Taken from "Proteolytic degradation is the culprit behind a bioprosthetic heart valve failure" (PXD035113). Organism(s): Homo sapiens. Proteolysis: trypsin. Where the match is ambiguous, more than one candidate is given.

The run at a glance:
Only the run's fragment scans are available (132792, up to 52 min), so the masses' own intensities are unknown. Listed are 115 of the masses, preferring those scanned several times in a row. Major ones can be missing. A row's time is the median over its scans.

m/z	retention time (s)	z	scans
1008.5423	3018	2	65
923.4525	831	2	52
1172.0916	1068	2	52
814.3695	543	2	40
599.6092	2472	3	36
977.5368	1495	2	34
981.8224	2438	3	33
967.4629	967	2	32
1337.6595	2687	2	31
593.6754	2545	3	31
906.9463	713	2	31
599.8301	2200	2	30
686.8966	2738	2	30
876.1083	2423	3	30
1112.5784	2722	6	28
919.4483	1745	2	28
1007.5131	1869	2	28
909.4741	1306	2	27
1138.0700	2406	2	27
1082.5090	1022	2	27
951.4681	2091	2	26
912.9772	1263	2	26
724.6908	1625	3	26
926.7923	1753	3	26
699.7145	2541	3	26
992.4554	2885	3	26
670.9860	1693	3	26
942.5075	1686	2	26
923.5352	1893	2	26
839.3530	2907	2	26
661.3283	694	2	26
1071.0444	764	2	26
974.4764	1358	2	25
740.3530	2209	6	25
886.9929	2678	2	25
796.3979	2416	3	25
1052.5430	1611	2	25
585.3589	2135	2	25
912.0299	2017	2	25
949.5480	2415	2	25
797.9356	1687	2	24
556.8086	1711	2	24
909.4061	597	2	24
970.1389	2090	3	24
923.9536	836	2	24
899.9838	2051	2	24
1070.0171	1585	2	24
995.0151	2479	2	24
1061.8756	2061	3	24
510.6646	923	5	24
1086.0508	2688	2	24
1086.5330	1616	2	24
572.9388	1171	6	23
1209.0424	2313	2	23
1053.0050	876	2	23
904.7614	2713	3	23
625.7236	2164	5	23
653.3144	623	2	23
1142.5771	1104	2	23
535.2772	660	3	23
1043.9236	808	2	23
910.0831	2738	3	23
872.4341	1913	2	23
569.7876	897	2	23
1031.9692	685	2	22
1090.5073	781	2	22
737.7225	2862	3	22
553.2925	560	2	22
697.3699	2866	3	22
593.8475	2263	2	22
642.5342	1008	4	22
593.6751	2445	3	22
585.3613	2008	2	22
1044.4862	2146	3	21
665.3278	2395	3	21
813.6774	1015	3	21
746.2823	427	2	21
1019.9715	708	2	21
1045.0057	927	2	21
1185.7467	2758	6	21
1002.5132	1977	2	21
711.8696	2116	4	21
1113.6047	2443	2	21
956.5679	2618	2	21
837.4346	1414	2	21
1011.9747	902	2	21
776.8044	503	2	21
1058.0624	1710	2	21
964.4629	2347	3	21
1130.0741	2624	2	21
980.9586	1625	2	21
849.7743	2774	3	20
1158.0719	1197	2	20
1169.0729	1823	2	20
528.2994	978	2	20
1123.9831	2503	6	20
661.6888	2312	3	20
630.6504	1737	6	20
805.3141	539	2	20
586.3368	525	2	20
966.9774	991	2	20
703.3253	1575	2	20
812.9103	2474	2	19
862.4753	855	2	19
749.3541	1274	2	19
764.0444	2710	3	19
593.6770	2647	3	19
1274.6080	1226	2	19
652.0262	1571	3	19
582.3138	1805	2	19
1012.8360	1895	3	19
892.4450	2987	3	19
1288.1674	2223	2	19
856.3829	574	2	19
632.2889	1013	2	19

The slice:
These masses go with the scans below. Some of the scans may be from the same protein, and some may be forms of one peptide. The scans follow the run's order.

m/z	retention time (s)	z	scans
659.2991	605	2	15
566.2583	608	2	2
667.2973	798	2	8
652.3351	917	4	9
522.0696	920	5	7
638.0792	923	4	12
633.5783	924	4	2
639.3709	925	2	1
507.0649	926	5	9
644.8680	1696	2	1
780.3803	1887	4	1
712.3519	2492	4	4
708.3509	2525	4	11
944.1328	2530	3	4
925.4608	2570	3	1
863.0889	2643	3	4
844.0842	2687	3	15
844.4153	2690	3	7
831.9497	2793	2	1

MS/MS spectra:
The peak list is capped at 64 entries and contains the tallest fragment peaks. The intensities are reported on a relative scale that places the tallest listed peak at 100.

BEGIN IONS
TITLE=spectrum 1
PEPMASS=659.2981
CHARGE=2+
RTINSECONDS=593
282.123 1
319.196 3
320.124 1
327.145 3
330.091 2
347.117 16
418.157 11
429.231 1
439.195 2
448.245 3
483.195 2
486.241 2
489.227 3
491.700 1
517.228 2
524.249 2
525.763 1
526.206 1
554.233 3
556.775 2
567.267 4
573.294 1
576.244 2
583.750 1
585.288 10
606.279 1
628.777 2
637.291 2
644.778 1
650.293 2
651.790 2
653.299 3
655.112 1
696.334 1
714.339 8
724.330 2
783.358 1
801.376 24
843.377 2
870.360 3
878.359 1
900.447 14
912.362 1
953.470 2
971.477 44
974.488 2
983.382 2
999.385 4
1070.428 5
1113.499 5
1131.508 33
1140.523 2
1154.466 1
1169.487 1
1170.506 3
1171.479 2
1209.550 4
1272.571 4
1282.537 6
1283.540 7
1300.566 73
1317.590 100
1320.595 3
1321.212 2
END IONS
Interpretation: WC(cam)AVSEHEATK, near certain
Protein: Serotransferrin (TF, P02787)
Fragment matches: {"precursor": 1317.590, "y9": 971.477, "y10": 1131.508, "y7": 801.376, "b2": 347.117, "y8": 900.447, "b3": 418.157, "y5": 585.288, "y6": 714.339, "y10-H2O": 1113.499, "b9": 1070.428, "b8": 999.385, "y4": 448.245, "a4": 489.227, "b7": 870.360, "y3": 319.196, "precursor-H2O²⁺": 650.293, "y9-H2O": 953.470, "y9²⁺": 486.241, "b4": 517.228, "b10": 1171.479, "internal HEAT": 439.195, "y6-H2O": 696.334, "y7-H2O": 783.358}

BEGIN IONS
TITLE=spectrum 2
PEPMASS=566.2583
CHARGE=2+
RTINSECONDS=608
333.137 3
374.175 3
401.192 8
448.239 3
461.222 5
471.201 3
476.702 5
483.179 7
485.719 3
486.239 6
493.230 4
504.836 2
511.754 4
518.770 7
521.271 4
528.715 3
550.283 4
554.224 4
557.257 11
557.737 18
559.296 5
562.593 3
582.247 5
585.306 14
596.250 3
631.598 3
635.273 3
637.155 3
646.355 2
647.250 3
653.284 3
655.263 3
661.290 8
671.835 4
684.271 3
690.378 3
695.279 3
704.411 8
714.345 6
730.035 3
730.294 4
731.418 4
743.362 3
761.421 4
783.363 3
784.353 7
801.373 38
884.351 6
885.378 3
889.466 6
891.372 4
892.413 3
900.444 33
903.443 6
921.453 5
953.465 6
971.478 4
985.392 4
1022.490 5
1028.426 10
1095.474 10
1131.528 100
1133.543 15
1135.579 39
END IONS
Against scan 1, this peptide measures about 186.08 Da lighter. Recurring here: that scan's y4, y6, y7, y8, y9 and y9²⁺. Moved by the same mass: that scan's b7 to 684.271 (b6 here), b9 to 884.351 (b8 here), b10 to 985.392 (b9 here).
Interpretation: C(cam)AVSEHEATK, near certain
Protein: Serotransferrin (TF, P02787)
Fragment matches: {"y7": 801.373, "y8": 900.444, "precursor-NH3²⁺": 557.737, "y5": 585.306, "precursor-H2O²⁺": 557.257, "y7²⁺": 401.192, "internal SEHE": 483.179, "y7-NH3": 784.353, "y6": 714.345, "y9²⁺": 486.239, "b8": 884.351, "y9-H2O": 953.465, "y9": 971.478, "b9": 985.392, "b6": 684.271, "y7-H2O": 783.363, "y4": 448.239}

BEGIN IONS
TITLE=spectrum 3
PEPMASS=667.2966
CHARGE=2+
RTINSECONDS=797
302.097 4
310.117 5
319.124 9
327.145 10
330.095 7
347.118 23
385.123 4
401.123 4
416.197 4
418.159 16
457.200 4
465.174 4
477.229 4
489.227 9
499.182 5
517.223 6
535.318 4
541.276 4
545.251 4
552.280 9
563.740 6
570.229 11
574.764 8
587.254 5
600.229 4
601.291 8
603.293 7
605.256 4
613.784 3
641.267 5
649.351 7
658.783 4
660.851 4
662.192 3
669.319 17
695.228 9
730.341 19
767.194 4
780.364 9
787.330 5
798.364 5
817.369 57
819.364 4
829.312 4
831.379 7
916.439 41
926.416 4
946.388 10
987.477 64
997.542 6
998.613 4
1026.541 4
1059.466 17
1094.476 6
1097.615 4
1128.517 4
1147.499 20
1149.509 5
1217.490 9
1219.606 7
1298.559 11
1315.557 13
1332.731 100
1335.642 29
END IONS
Interpretation: WC(cam)AVSEH(ox)EATK, toss-up
Protein: Serotransferrin (TF, P02787), if the peptide is right
Fragment matches: {"y9": 987.477, "y7": 817.369, "y8": 916.439, "b2": 347.118, "y10": 1147.499, "y6": 730.341, "b3": 418.159, "a4": 489.227, "a2": 319.124, "y5": 601.291, "b4": 517.223, "internal SEH(ox)E": 499.182, "precursor-NH3²⁺": 658.783}

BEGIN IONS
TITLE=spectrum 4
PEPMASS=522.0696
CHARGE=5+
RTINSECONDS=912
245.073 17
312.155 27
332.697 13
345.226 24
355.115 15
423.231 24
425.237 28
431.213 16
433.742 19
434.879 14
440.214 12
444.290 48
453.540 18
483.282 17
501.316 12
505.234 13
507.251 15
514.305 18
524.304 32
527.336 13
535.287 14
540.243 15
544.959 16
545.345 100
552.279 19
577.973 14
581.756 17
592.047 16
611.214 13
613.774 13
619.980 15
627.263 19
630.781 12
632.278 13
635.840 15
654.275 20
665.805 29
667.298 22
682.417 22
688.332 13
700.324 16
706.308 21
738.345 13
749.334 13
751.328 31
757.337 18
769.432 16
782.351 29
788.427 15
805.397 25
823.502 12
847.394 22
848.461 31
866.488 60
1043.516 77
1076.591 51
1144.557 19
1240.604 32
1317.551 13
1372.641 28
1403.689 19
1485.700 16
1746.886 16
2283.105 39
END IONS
Interpretation: KPVDEYKDC(cam)H(cam)LAQVPSHTVVAR, long shot; or KPVDEYK(cam)DC(cam)HLAQVPSHTVVAR, long shot; or KPVDEYKD(cam)C(cam)HLAQVPSHTVVAR, long shot
The site of the modification is ambiguous.
Protein: Serotransferrin (TF, P02787), if the peptide is right
Fragment matches (best match): {"y5": 545.345, "y8": 866.488, "y10-NH3": 1076.591, "y4": 444.290, "y8-H2O": 848.461, "y8-NH3²⁺": 425.237, "internal PVD": 312.155, "b4-NH3": 423.231, "y3": 345.226, "y8²⁺": 433.742, "y9²⁺": 483.282, "y15": 1746.886, "y7": 769.432, "b12³⁺": 505.234, "y6-H2O²⁺": 332.697, "y5-H2O": 527.336}

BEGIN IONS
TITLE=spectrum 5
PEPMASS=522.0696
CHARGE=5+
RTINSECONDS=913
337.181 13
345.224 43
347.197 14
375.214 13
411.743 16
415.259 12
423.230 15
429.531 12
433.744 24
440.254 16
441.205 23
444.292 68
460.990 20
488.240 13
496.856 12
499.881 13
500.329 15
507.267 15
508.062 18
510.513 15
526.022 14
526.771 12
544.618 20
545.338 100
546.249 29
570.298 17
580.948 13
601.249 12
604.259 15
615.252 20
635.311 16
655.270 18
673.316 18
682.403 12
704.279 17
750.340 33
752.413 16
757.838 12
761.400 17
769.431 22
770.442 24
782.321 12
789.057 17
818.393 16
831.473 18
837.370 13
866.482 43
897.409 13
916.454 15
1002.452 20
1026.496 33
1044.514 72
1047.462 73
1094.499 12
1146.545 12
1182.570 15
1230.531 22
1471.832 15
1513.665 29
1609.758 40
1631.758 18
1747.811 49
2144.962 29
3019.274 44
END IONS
Interpretation: KPVDEYKDC(cam)H(cam)LAQVPSHTVVAR, long shot; or KPVDEYK(cam)DC(cam)HLAQVPSHTVVAR, long shot
The site of the modification is ambiguous.
Protein: Serotransferrin (TF, P02787), if the peptide is right
Fragment matches (best match): {"y5": 545.338, "y4": 444.292, "y8": 866.482, "y3": 345.224, "y8²⁺": 433.744, "y7": 769.431, "y14³⁺": 544.618, "b4": 440.254, "y7-NH3": 752.413, "y20-NH3²⁺": 1182.570, "internal H(cam)LAQ": 507.267, "internal PVDEY": 604.259, "b8²⁺": 488.240, "b14³⁺": 580.948, "y6": 682.403}

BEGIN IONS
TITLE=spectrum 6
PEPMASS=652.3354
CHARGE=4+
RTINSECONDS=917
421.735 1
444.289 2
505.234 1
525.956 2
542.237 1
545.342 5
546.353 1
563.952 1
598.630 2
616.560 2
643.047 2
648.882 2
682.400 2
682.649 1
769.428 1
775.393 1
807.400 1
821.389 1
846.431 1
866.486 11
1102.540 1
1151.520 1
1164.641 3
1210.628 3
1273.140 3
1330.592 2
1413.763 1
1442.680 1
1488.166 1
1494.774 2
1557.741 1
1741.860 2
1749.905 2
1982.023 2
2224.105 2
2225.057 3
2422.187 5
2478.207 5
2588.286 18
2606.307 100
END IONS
Interpretation: unknown

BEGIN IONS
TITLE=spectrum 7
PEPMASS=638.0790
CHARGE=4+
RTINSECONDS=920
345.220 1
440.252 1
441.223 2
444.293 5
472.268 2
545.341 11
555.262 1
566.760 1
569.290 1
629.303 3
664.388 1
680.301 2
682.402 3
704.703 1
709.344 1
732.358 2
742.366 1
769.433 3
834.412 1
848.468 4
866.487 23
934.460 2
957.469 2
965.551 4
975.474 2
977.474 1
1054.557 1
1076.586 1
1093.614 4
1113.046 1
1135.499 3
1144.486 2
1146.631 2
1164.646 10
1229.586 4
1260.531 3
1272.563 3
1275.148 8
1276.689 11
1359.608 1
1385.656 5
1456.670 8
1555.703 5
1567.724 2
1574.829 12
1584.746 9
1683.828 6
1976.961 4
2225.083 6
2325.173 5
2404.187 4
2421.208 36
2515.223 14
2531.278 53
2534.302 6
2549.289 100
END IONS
Interpretation: KPVDEYKDC(cam)HLAQVPSHTVVAR, near certain
Protein: Serotransferrin (TF, P02787)
Fragment matches: {"precursor": 2549.289, "y21": 2421.208, "y8": 866.487, "y14": 1574.829, "y5": 545.341, "y11": 1164.646, "b13": 1584.746, "precursor²⁺": 1275.148, "b14": 1683.828, "y19": 2225.083, "y4": 444.293, "b11": 1385.656, "y9": 965.551, "y8-H2O": 848.468, "y10": 1093.614, "y21-NH3": 2404.187, "b10": 1272.563, "b9": 1135.499, "y6": 682.402, "y7": 769.433, "b6": 732.358, "b13-NH3": 1567.724, "b16²⁺": 934.460, "y11-H2O": 1146.631, "y13³⁺": 472.268, "b8": 975.474, "b8-H2O": 957.469, "b5": 569.290, "y19³⁺": 742.366, "y19²⁺": 1113.046, "y10-NH3": 1076.586, "y3": 345.220, "y6-H2O": 664.388, "b4": 440.252}

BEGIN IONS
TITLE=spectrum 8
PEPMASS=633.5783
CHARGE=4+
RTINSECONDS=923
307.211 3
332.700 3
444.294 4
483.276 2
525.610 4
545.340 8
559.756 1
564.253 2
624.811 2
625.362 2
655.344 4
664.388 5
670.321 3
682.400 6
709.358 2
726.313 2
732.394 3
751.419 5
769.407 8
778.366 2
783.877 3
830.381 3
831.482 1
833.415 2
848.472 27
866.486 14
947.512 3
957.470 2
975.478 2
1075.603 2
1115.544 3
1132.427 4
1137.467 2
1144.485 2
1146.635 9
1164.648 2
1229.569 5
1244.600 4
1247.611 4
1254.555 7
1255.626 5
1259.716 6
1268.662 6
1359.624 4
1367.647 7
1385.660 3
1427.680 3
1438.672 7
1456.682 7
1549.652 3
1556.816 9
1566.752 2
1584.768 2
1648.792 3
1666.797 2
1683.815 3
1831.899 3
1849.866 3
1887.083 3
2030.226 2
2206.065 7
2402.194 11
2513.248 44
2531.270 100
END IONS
Interpretation: none found

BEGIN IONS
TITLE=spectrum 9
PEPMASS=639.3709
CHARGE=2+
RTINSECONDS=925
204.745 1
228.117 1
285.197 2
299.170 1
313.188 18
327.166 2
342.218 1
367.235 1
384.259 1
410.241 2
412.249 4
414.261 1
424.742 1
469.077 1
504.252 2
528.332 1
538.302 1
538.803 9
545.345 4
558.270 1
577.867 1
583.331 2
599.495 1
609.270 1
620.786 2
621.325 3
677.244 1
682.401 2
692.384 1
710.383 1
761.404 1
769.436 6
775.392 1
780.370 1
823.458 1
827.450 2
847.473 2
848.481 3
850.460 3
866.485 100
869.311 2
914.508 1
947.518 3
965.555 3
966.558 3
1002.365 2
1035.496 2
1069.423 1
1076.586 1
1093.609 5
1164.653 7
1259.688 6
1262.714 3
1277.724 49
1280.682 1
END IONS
Compared with scan 7, this peptide measures about 1271.56 Da lighter. Recurring here: that scan's y5, y6, y7, y8, y9, y10 and y11. Shifted by that mass: that scan's b13 to 313.188 (b3 here).
Interpretation: LAQVPSHTVVAR, near certain
Protein: Serotransferrin (TF, P02787)
Fragment matches: {"y8": 866.485, "b3": 313.188, "y10-NH3²⁺": 538.803, "y11": 1164.653, "y7": 769.436, "y10": 1093.609, "y5": 545.345, "y9 isotope": 966.558, "y8-H2O": 848.481, "y9": 965.555, "y6": 682.401, "internal AQV": 299.170, "y10-NH3": 1076.586, "y10-H2O²⁺": 538.302, "y8-H2O²⁺": 424.742}

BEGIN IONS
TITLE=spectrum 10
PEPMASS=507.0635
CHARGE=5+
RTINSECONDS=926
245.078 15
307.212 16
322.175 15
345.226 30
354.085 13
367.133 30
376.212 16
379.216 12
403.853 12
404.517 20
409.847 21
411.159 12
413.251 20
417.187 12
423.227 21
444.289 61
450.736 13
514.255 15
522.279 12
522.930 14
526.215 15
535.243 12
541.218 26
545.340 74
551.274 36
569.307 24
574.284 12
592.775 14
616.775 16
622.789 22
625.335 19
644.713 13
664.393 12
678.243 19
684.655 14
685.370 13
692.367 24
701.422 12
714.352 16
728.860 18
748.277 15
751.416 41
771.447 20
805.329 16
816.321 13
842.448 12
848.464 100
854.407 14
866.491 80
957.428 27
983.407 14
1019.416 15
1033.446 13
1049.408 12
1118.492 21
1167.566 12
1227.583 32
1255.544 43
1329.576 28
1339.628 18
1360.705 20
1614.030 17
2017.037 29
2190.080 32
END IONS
Interpretation: KPVDEYKDC(cam)HLAQVPS(-h2o)HTVVAR, long shot; or KPVDE(-h2o)YKDC(cam)HLAQVPSHTVVAR, long shot
The site of the modification is ambiguous.
Protein: Serotransferrin (TF, P02787), if the peptide is right
Fragment matches (best match): {"y8": 848.464, "y5": 545.340, "y4": 444.289, "b10-NH3": 1255.544, "y7": 751.416, "b5-H2O": 551.274, "y19-NH3": 2190.080, "y3": 345.226, "internal KDC(cam)H": 541.218, "b9-NH3": 1118.492, "b4-NH3": 423.227, "b12²⁺": 728.860, "y7²⁺": 376.212, "b6-H2O": 714.352, "b3-H2O": 307.212, "y6-H2O": 664.393, "b7-H2O": 842.448}

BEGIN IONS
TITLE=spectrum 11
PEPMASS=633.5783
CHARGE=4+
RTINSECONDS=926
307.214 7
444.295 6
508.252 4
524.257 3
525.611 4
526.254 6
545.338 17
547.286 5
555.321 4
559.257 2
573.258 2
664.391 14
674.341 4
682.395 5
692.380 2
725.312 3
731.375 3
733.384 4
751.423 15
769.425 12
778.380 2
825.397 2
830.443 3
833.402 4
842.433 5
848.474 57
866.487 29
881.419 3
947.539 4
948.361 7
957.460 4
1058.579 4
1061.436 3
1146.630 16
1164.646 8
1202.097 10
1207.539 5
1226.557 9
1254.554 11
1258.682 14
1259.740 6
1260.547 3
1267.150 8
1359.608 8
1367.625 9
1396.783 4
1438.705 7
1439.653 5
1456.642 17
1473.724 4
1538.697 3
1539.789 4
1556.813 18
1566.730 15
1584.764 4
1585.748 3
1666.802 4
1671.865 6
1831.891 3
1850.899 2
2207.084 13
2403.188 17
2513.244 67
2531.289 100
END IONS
Interpretation: no confident match

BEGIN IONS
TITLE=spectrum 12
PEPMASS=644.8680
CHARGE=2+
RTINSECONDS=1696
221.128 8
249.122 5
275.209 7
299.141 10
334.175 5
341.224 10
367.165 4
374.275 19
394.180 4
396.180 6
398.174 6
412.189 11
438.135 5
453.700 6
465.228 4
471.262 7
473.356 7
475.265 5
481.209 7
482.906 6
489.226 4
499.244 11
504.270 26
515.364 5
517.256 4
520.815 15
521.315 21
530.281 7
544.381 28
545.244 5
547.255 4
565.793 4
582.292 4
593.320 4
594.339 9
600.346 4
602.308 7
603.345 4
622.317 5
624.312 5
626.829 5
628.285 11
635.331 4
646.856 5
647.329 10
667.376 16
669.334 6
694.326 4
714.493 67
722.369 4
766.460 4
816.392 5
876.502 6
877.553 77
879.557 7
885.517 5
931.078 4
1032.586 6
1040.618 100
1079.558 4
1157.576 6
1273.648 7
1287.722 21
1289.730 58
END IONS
Interpretation: TFYYAVAVVKK, near certain
Protein: Serotransferrin (TF, P02787)
Fragment matches: {"y9": 1040.618, "y8": 877.553, "y7": 714.493, "y5": 544.381, "y3": 374.275, "y9²⁺": 520.815, "b3": 412.189, "b5-H2O": 628.285, "y10²⁺": 594.339, "a2": 221.128, "y2": 275.209, "internal YYA": 398.174, "internal YAV": 334.175, "b7": 816.392, "b2": 249.122, "internal FYYA": 545.244, "b3-H2O": 394.180}

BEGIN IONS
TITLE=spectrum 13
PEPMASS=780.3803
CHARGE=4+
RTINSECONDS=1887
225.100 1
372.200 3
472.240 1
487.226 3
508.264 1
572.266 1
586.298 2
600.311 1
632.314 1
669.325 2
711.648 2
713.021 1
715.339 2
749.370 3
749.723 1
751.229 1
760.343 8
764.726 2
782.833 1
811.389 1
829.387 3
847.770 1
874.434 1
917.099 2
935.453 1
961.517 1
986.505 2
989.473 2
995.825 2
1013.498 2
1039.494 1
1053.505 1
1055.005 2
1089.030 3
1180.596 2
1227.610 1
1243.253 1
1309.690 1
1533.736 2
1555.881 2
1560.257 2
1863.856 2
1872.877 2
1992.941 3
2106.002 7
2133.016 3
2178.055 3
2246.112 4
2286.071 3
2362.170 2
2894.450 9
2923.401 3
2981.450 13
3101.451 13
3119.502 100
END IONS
Interpretation: HSTIFENLANKADRDQYELLC(cam)LDNT(-h2o)R, likely; or HSTIFENLANKADRDQYELLC(cam)LD(-h2o)NTR, long shot
The site of the modification is ambiguous.
Protein: Serotransferrin (TF, P02787)
Fragment matches (best match): {"y25": 2981.450, "y24": 2894.450, "y6": 760.343, "y17": 2106.002, "b19": 2246.112, "y3": 372.200, "b7": 829.387, "b19³⁺": 749.370, "y4": 487.226, "y18²⁺": 1089.030, "b18": 2133.016, "y8": 986.505, "b6": 715.339, "y15": 1863.856, "b5": 586.298, "b9": 1013.498, "b2": 225.100, "y17²⁺": 1053.505, "b7-H2O": 811.389, "y5": 600.311}

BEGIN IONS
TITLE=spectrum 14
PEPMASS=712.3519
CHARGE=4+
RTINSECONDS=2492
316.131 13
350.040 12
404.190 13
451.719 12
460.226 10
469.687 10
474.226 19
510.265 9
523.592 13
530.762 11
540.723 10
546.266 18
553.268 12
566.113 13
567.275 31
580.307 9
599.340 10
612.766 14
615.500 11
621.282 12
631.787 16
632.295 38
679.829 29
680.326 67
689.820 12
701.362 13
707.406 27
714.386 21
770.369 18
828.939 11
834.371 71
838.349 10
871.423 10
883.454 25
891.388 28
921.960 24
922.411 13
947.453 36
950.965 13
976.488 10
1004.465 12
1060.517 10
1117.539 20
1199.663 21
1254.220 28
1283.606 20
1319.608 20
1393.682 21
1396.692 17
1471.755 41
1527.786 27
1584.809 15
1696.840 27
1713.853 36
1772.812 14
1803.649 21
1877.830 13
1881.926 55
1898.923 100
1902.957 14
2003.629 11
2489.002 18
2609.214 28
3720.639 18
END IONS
Interpretation: SM(ox)GGKEDLIWELLNQAQEH(cam)FGKDK, long shot; or SM(ox)GGKEDLIWELLNQAQEHFGK(cam)DK, long shot; or SM(ox)GGKEDLIWELLNQAQE(cam)HFGKDK, long shot; or SM(ox)GGKEDLIWELLNQAQEHFGKD(cam)K, long shot
The site of the modification is ambiguous.
Protein: Serotransferrin (TF, P02787), if the peptide is right
Fragment matches (best match): {"b8": 834.371, "y15-H2O": 1881.926, "y12": 1471.755, "b9": 947.453, "y14": 1713.853, "b10²⁺": 567.275, "y11²⁺": 679.829, "y14-NH3": 1696.840, "b9-CH4SO": 883.454, "b9²⁺": 474.226, "b8-CH4SO": 770.369, "b11²⁺": 631.787, "y13": 1584.809}

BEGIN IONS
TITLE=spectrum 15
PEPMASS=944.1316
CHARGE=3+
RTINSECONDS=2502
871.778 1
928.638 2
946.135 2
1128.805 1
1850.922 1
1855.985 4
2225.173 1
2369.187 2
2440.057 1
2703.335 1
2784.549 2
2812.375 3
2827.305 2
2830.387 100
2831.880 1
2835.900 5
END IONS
Interpretation: not identified

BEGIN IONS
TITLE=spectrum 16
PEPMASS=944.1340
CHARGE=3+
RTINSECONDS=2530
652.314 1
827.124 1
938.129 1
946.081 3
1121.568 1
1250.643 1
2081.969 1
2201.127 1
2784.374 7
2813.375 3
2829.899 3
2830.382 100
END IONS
Interpretation: no reliable match

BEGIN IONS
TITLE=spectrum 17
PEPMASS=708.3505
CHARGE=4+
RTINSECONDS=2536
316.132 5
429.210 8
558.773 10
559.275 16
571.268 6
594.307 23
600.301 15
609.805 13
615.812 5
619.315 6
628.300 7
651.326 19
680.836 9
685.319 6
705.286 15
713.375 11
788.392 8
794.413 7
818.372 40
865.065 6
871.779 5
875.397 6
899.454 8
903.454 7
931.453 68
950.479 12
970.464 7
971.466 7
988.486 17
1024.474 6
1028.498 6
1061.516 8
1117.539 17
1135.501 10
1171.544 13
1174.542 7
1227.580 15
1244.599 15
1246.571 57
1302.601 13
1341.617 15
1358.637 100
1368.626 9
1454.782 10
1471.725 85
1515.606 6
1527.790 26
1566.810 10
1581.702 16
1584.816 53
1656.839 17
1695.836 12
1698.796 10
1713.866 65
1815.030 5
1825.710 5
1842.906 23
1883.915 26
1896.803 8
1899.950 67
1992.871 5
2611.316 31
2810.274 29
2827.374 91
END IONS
Interpretation: unknown

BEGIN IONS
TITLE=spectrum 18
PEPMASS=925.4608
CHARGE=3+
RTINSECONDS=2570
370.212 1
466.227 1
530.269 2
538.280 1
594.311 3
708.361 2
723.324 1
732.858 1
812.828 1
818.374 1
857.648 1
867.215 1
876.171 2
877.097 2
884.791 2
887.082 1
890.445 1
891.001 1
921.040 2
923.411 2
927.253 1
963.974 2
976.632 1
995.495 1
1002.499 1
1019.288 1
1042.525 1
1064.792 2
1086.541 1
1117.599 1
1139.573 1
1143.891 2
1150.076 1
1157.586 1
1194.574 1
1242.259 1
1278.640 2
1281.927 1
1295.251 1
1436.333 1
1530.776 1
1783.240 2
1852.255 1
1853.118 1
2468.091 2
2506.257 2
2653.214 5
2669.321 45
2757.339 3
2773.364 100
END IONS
Interpretation: SMGGKEDLIWELLN(deam)QAQEHFGKDK, long shot; or SMGGKEDLIWELLNQAQEHFGKDK at M+1, long shot; or SMGGKEDLIWELLNQ(deam)AQEHFGKDK, long shot
Protein: Serotransferrin (TF, P02787), if the peptide is right
Fragment matches (best match): {"y23-H2O": 2669.321, "y22²⁺": 1278.640, "y12²⁺": 708.361, "y9²⁺": 530.269, "b8": 818.374, "y19²⁺": 1157.586, "b9²⁺": 466.227}

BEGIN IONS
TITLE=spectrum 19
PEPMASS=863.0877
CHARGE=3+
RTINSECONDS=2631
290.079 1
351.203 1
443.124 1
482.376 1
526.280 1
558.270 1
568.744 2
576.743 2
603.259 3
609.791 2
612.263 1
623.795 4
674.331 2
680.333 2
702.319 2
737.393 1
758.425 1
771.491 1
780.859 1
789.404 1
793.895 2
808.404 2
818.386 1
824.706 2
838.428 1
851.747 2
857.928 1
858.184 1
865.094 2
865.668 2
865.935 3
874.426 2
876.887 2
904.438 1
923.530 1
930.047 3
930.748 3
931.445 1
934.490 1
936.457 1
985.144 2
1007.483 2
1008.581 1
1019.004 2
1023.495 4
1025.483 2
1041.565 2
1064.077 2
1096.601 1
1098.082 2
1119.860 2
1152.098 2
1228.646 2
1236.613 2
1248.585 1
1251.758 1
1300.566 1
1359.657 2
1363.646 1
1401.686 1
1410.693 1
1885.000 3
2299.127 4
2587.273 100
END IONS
Interpretation: SMGGKEDLIWELLNQAQEH(cam)FGK, long shot; or SMGGKEDLIWELLNQAQE(cam)HFGK, long shot
The site of the modification is ambiguous.
Protein: Serotransferrin (TF, P02787), if the peptide is right
Fragment matches (best match): {"precursor": 2587.273, "b11²⁺": 623.795, "b12²⁺": 680.333, "y5": 674.331, "b12": 1359.657, "b14²⁺": 793.895, "b15²⁺": 857.928, "b9": 931.445, "y9²⁺": 558.270, "y3": 351.203, "b8": 818.386}

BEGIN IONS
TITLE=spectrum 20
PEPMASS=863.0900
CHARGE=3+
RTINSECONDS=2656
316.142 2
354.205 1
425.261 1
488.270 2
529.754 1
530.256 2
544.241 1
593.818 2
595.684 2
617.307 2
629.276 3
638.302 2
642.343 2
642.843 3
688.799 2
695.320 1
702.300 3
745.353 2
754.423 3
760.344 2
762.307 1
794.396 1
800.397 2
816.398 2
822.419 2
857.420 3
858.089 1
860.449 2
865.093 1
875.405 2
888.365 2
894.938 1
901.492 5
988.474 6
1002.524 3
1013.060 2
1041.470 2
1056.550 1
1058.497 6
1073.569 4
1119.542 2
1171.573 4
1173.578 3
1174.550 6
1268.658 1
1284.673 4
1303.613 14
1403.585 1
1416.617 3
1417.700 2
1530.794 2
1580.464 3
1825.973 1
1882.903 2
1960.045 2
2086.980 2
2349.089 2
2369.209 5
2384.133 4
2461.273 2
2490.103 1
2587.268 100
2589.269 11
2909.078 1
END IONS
Interpretation: (cam)-SMGGKEDLIWELLNQAQEHFGK, long shot; or SMGGK(cam)EDLIWELLNQAQEHFGK, long shot; or SMGGKE(cam)DLIWELLNQAQEHFGK, long shot; or SM(cam)GGKEDLIWELLNQAQEHFGK, long shot
The site of the modification is ambiguous.
Protein: Serotransferrin (TF, P02787), if the peptide is right
Fragment matches (best match): {"precursor": 2587.268, "b11": 1303.613, "b10": 1174.550, "b9": 988.474, "y9": 1058.497, "y10": 1171.573, "b20": 2384.133, "y11": 1284.673, "y11²⁺": 642.843, "precursor-NH3³⁺": 857.420, "b6-H2O": 629.276, "y19-NH3²⁺": 1119.542, "y7": 816.398, "y4": 488.270, "y13²⁺": 800.397, "y9-NH3": 1041.470, "b14²⁺": 822.419, "y6": 745.353, "b8": 875.405, "y5": 617.307, "y9²⁺": 529.754, "y15": 1825.973, "b7": 762.307}

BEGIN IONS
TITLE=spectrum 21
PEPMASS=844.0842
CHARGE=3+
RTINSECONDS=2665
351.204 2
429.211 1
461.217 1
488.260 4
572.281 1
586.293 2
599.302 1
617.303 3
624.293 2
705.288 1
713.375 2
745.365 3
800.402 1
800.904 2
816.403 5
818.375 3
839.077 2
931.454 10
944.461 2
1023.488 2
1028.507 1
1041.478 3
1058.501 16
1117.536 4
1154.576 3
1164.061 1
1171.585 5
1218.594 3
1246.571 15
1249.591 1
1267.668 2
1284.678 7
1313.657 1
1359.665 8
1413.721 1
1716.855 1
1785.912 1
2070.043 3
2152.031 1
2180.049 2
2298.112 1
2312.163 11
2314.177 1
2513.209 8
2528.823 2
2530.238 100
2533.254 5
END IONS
Interpretation: SMGGKEDLIWELLNQAQEHFGK, near certain
Protein: Serotransferrin (TF, P02787)
Fragment matches: {"precursor": 2530.238, "y9": 1058.501, "b11": 1246.571, "y20": 2312.163, "b9": 931.454, "b12": 1359.665, "y11": 1284.678, "y10": 1171.585, "y7": 816.403, "y4": 488.260, "b10": 1117.536, "y6": 745.365, "b8": 818.375, "y10-NH3": 1154.576, "y17": 2070.043, "y9-NH3": 1041.478, "y5": 617.303, "b19": 2180.049, "y8": 944.461, "y3": 351.204, "y10²⁺": 586.293, "y12": 1413.721, "y5-H2O": 599.302, "internal IWE": 429.211, "b16": 1785.912, "b7": 705.288, "b20²⁺": 1164.061, "b5": 461.217, "y13²⁺": 800.402}

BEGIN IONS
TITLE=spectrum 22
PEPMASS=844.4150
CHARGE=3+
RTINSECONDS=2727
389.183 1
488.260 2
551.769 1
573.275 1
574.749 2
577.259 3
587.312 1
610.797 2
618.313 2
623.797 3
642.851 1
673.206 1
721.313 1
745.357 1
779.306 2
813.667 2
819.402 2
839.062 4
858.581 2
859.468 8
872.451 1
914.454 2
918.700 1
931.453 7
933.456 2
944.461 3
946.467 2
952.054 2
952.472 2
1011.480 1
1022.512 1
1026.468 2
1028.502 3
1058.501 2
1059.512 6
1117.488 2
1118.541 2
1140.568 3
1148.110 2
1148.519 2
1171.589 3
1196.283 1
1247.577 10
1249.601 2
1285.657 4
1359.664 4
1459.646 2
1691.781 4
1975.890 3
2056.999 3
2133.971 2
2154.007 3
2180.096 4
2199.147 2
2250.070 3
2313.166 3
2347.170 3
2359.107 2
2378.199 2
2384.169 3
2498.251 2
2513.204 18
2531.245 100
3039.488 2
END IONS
Interpretation: SMGGKEDLIWELLNQAQEHFGK at M+1, likely
Protein: Serotransferrin (TF, P02787), if the peptide is right
Fragment matches: {"b9": 931.453, "y9 isotope": 1059.512, "y18-H2O": 2180.096, "b12": 1359.664, "y10": 1171.589, "b11²⁺": 623.797, "y8": 944.461, "b21": 2384.169, "y9": 1058.501, "y4": 488.260, "y6": 745.357, "y11²⁺": 642.851}

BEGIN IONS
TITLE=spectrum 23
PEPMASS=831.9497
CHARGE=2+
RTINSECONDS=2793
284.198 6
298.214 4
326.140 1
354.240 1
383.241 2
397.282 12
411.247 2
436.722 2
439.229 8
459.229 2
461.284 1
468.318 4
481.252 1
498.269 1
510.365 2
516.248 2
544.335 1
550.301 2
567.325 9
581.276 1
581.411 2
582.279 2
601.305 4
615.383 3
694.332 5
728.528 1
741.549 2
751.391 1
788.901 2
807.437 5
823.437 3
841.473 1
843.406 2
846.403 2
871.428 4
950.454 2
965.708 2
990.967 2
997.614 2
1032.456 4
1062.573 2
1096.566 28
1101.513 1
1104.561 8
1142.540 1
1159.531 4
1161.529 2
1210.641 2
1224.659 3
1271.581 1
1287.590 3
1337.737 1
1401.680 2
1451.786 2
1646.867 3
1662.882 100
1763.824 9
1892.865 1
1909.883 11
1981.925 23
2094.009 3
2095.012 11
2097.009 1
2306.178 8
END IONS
Interpretation: PNNLKPVVAEFYGSK, likely
Protein: Serotransferrin (TF, P02787), if the peptide is right
Fragment matches: {"precursor": 1662.882, "y10": 1096.566, "b5": 567.325, "b4": 439.229, "y5": 601.305, "y11": 1224.659, "precursor-NH3²⁺": 823.437, "y13": 1451.786, "b5-NH3": 550.301, "y12": 1337.737, "b3": 326.140}

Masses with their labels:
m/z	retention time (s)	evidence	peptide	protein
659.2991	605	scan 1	WC(cam)AVSEHEATK	TF
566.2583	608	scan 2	C(cam)AVSEHEATK	TF
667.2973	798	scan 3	WC(cam)AVSEH(ox)EATK (only a guess)	TF, if the peptide is right
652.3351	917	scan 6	no label	-
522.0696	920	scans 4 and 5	KPVDEYKDC(cam)H(cam)LAQVPSHTVVAR (only a guess)	TF, if the peptide is right
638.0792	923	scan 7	KPVDEYKDC(cam)HLAQVPSHTVVAR	TF
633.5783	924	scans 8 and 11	no label	-
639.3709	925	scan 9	LAQVPSHTVVAR	TF
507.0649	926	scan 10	KPVDEYKDC(cam)HLAQVPS(-h2o)HTVVAR (only a guess)	TF, if the peptide is right
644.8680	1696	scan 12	TFYYAVAVVKK	TF
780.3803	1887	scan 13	HSTIFENLANKADRDQYELLC(cam)LDNT(-h2o)R (site uncertain)	TF
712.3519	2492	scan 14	SM(ox)GGKEDLIWELLNQAQEH(cam)FGKDK (only a guess)	TF, if the peptide is right
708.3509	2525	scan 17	no label	-
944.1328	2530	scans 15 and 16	no label	-
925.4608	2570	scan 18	SMGGKEDLIWELLN(deam)QAQEHFGKDK (only a guess)	TF, if the peptide is right
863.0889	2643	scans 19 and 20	(cam)-SMGGKEDLIWELLNQAQEHFGK (only a guess)	TF, if the peptide is right
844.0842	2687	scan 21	SMGGKEDLIWELLNQAQEHFGK	TF
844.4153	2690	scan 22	SMGGKEDLIWELLNQAQEHFGK at M+1 (uncertain)	TF, if the peptide is right
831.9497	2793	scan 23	PNNLKPVVAEFYGSK (uncertain)	TF, if the peptide is right

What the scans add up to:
- Scans 1, 2, 7, 9, 12, 13 and 21: 7 peptides of Serotransferrin (TF, P02787). These scans cover residues 27-37, 112-122 and 226-295 of its 698 residues. Scans 3, 4, 5, 10, 14, 18, 19, 20, 22 and 23 may belong here too.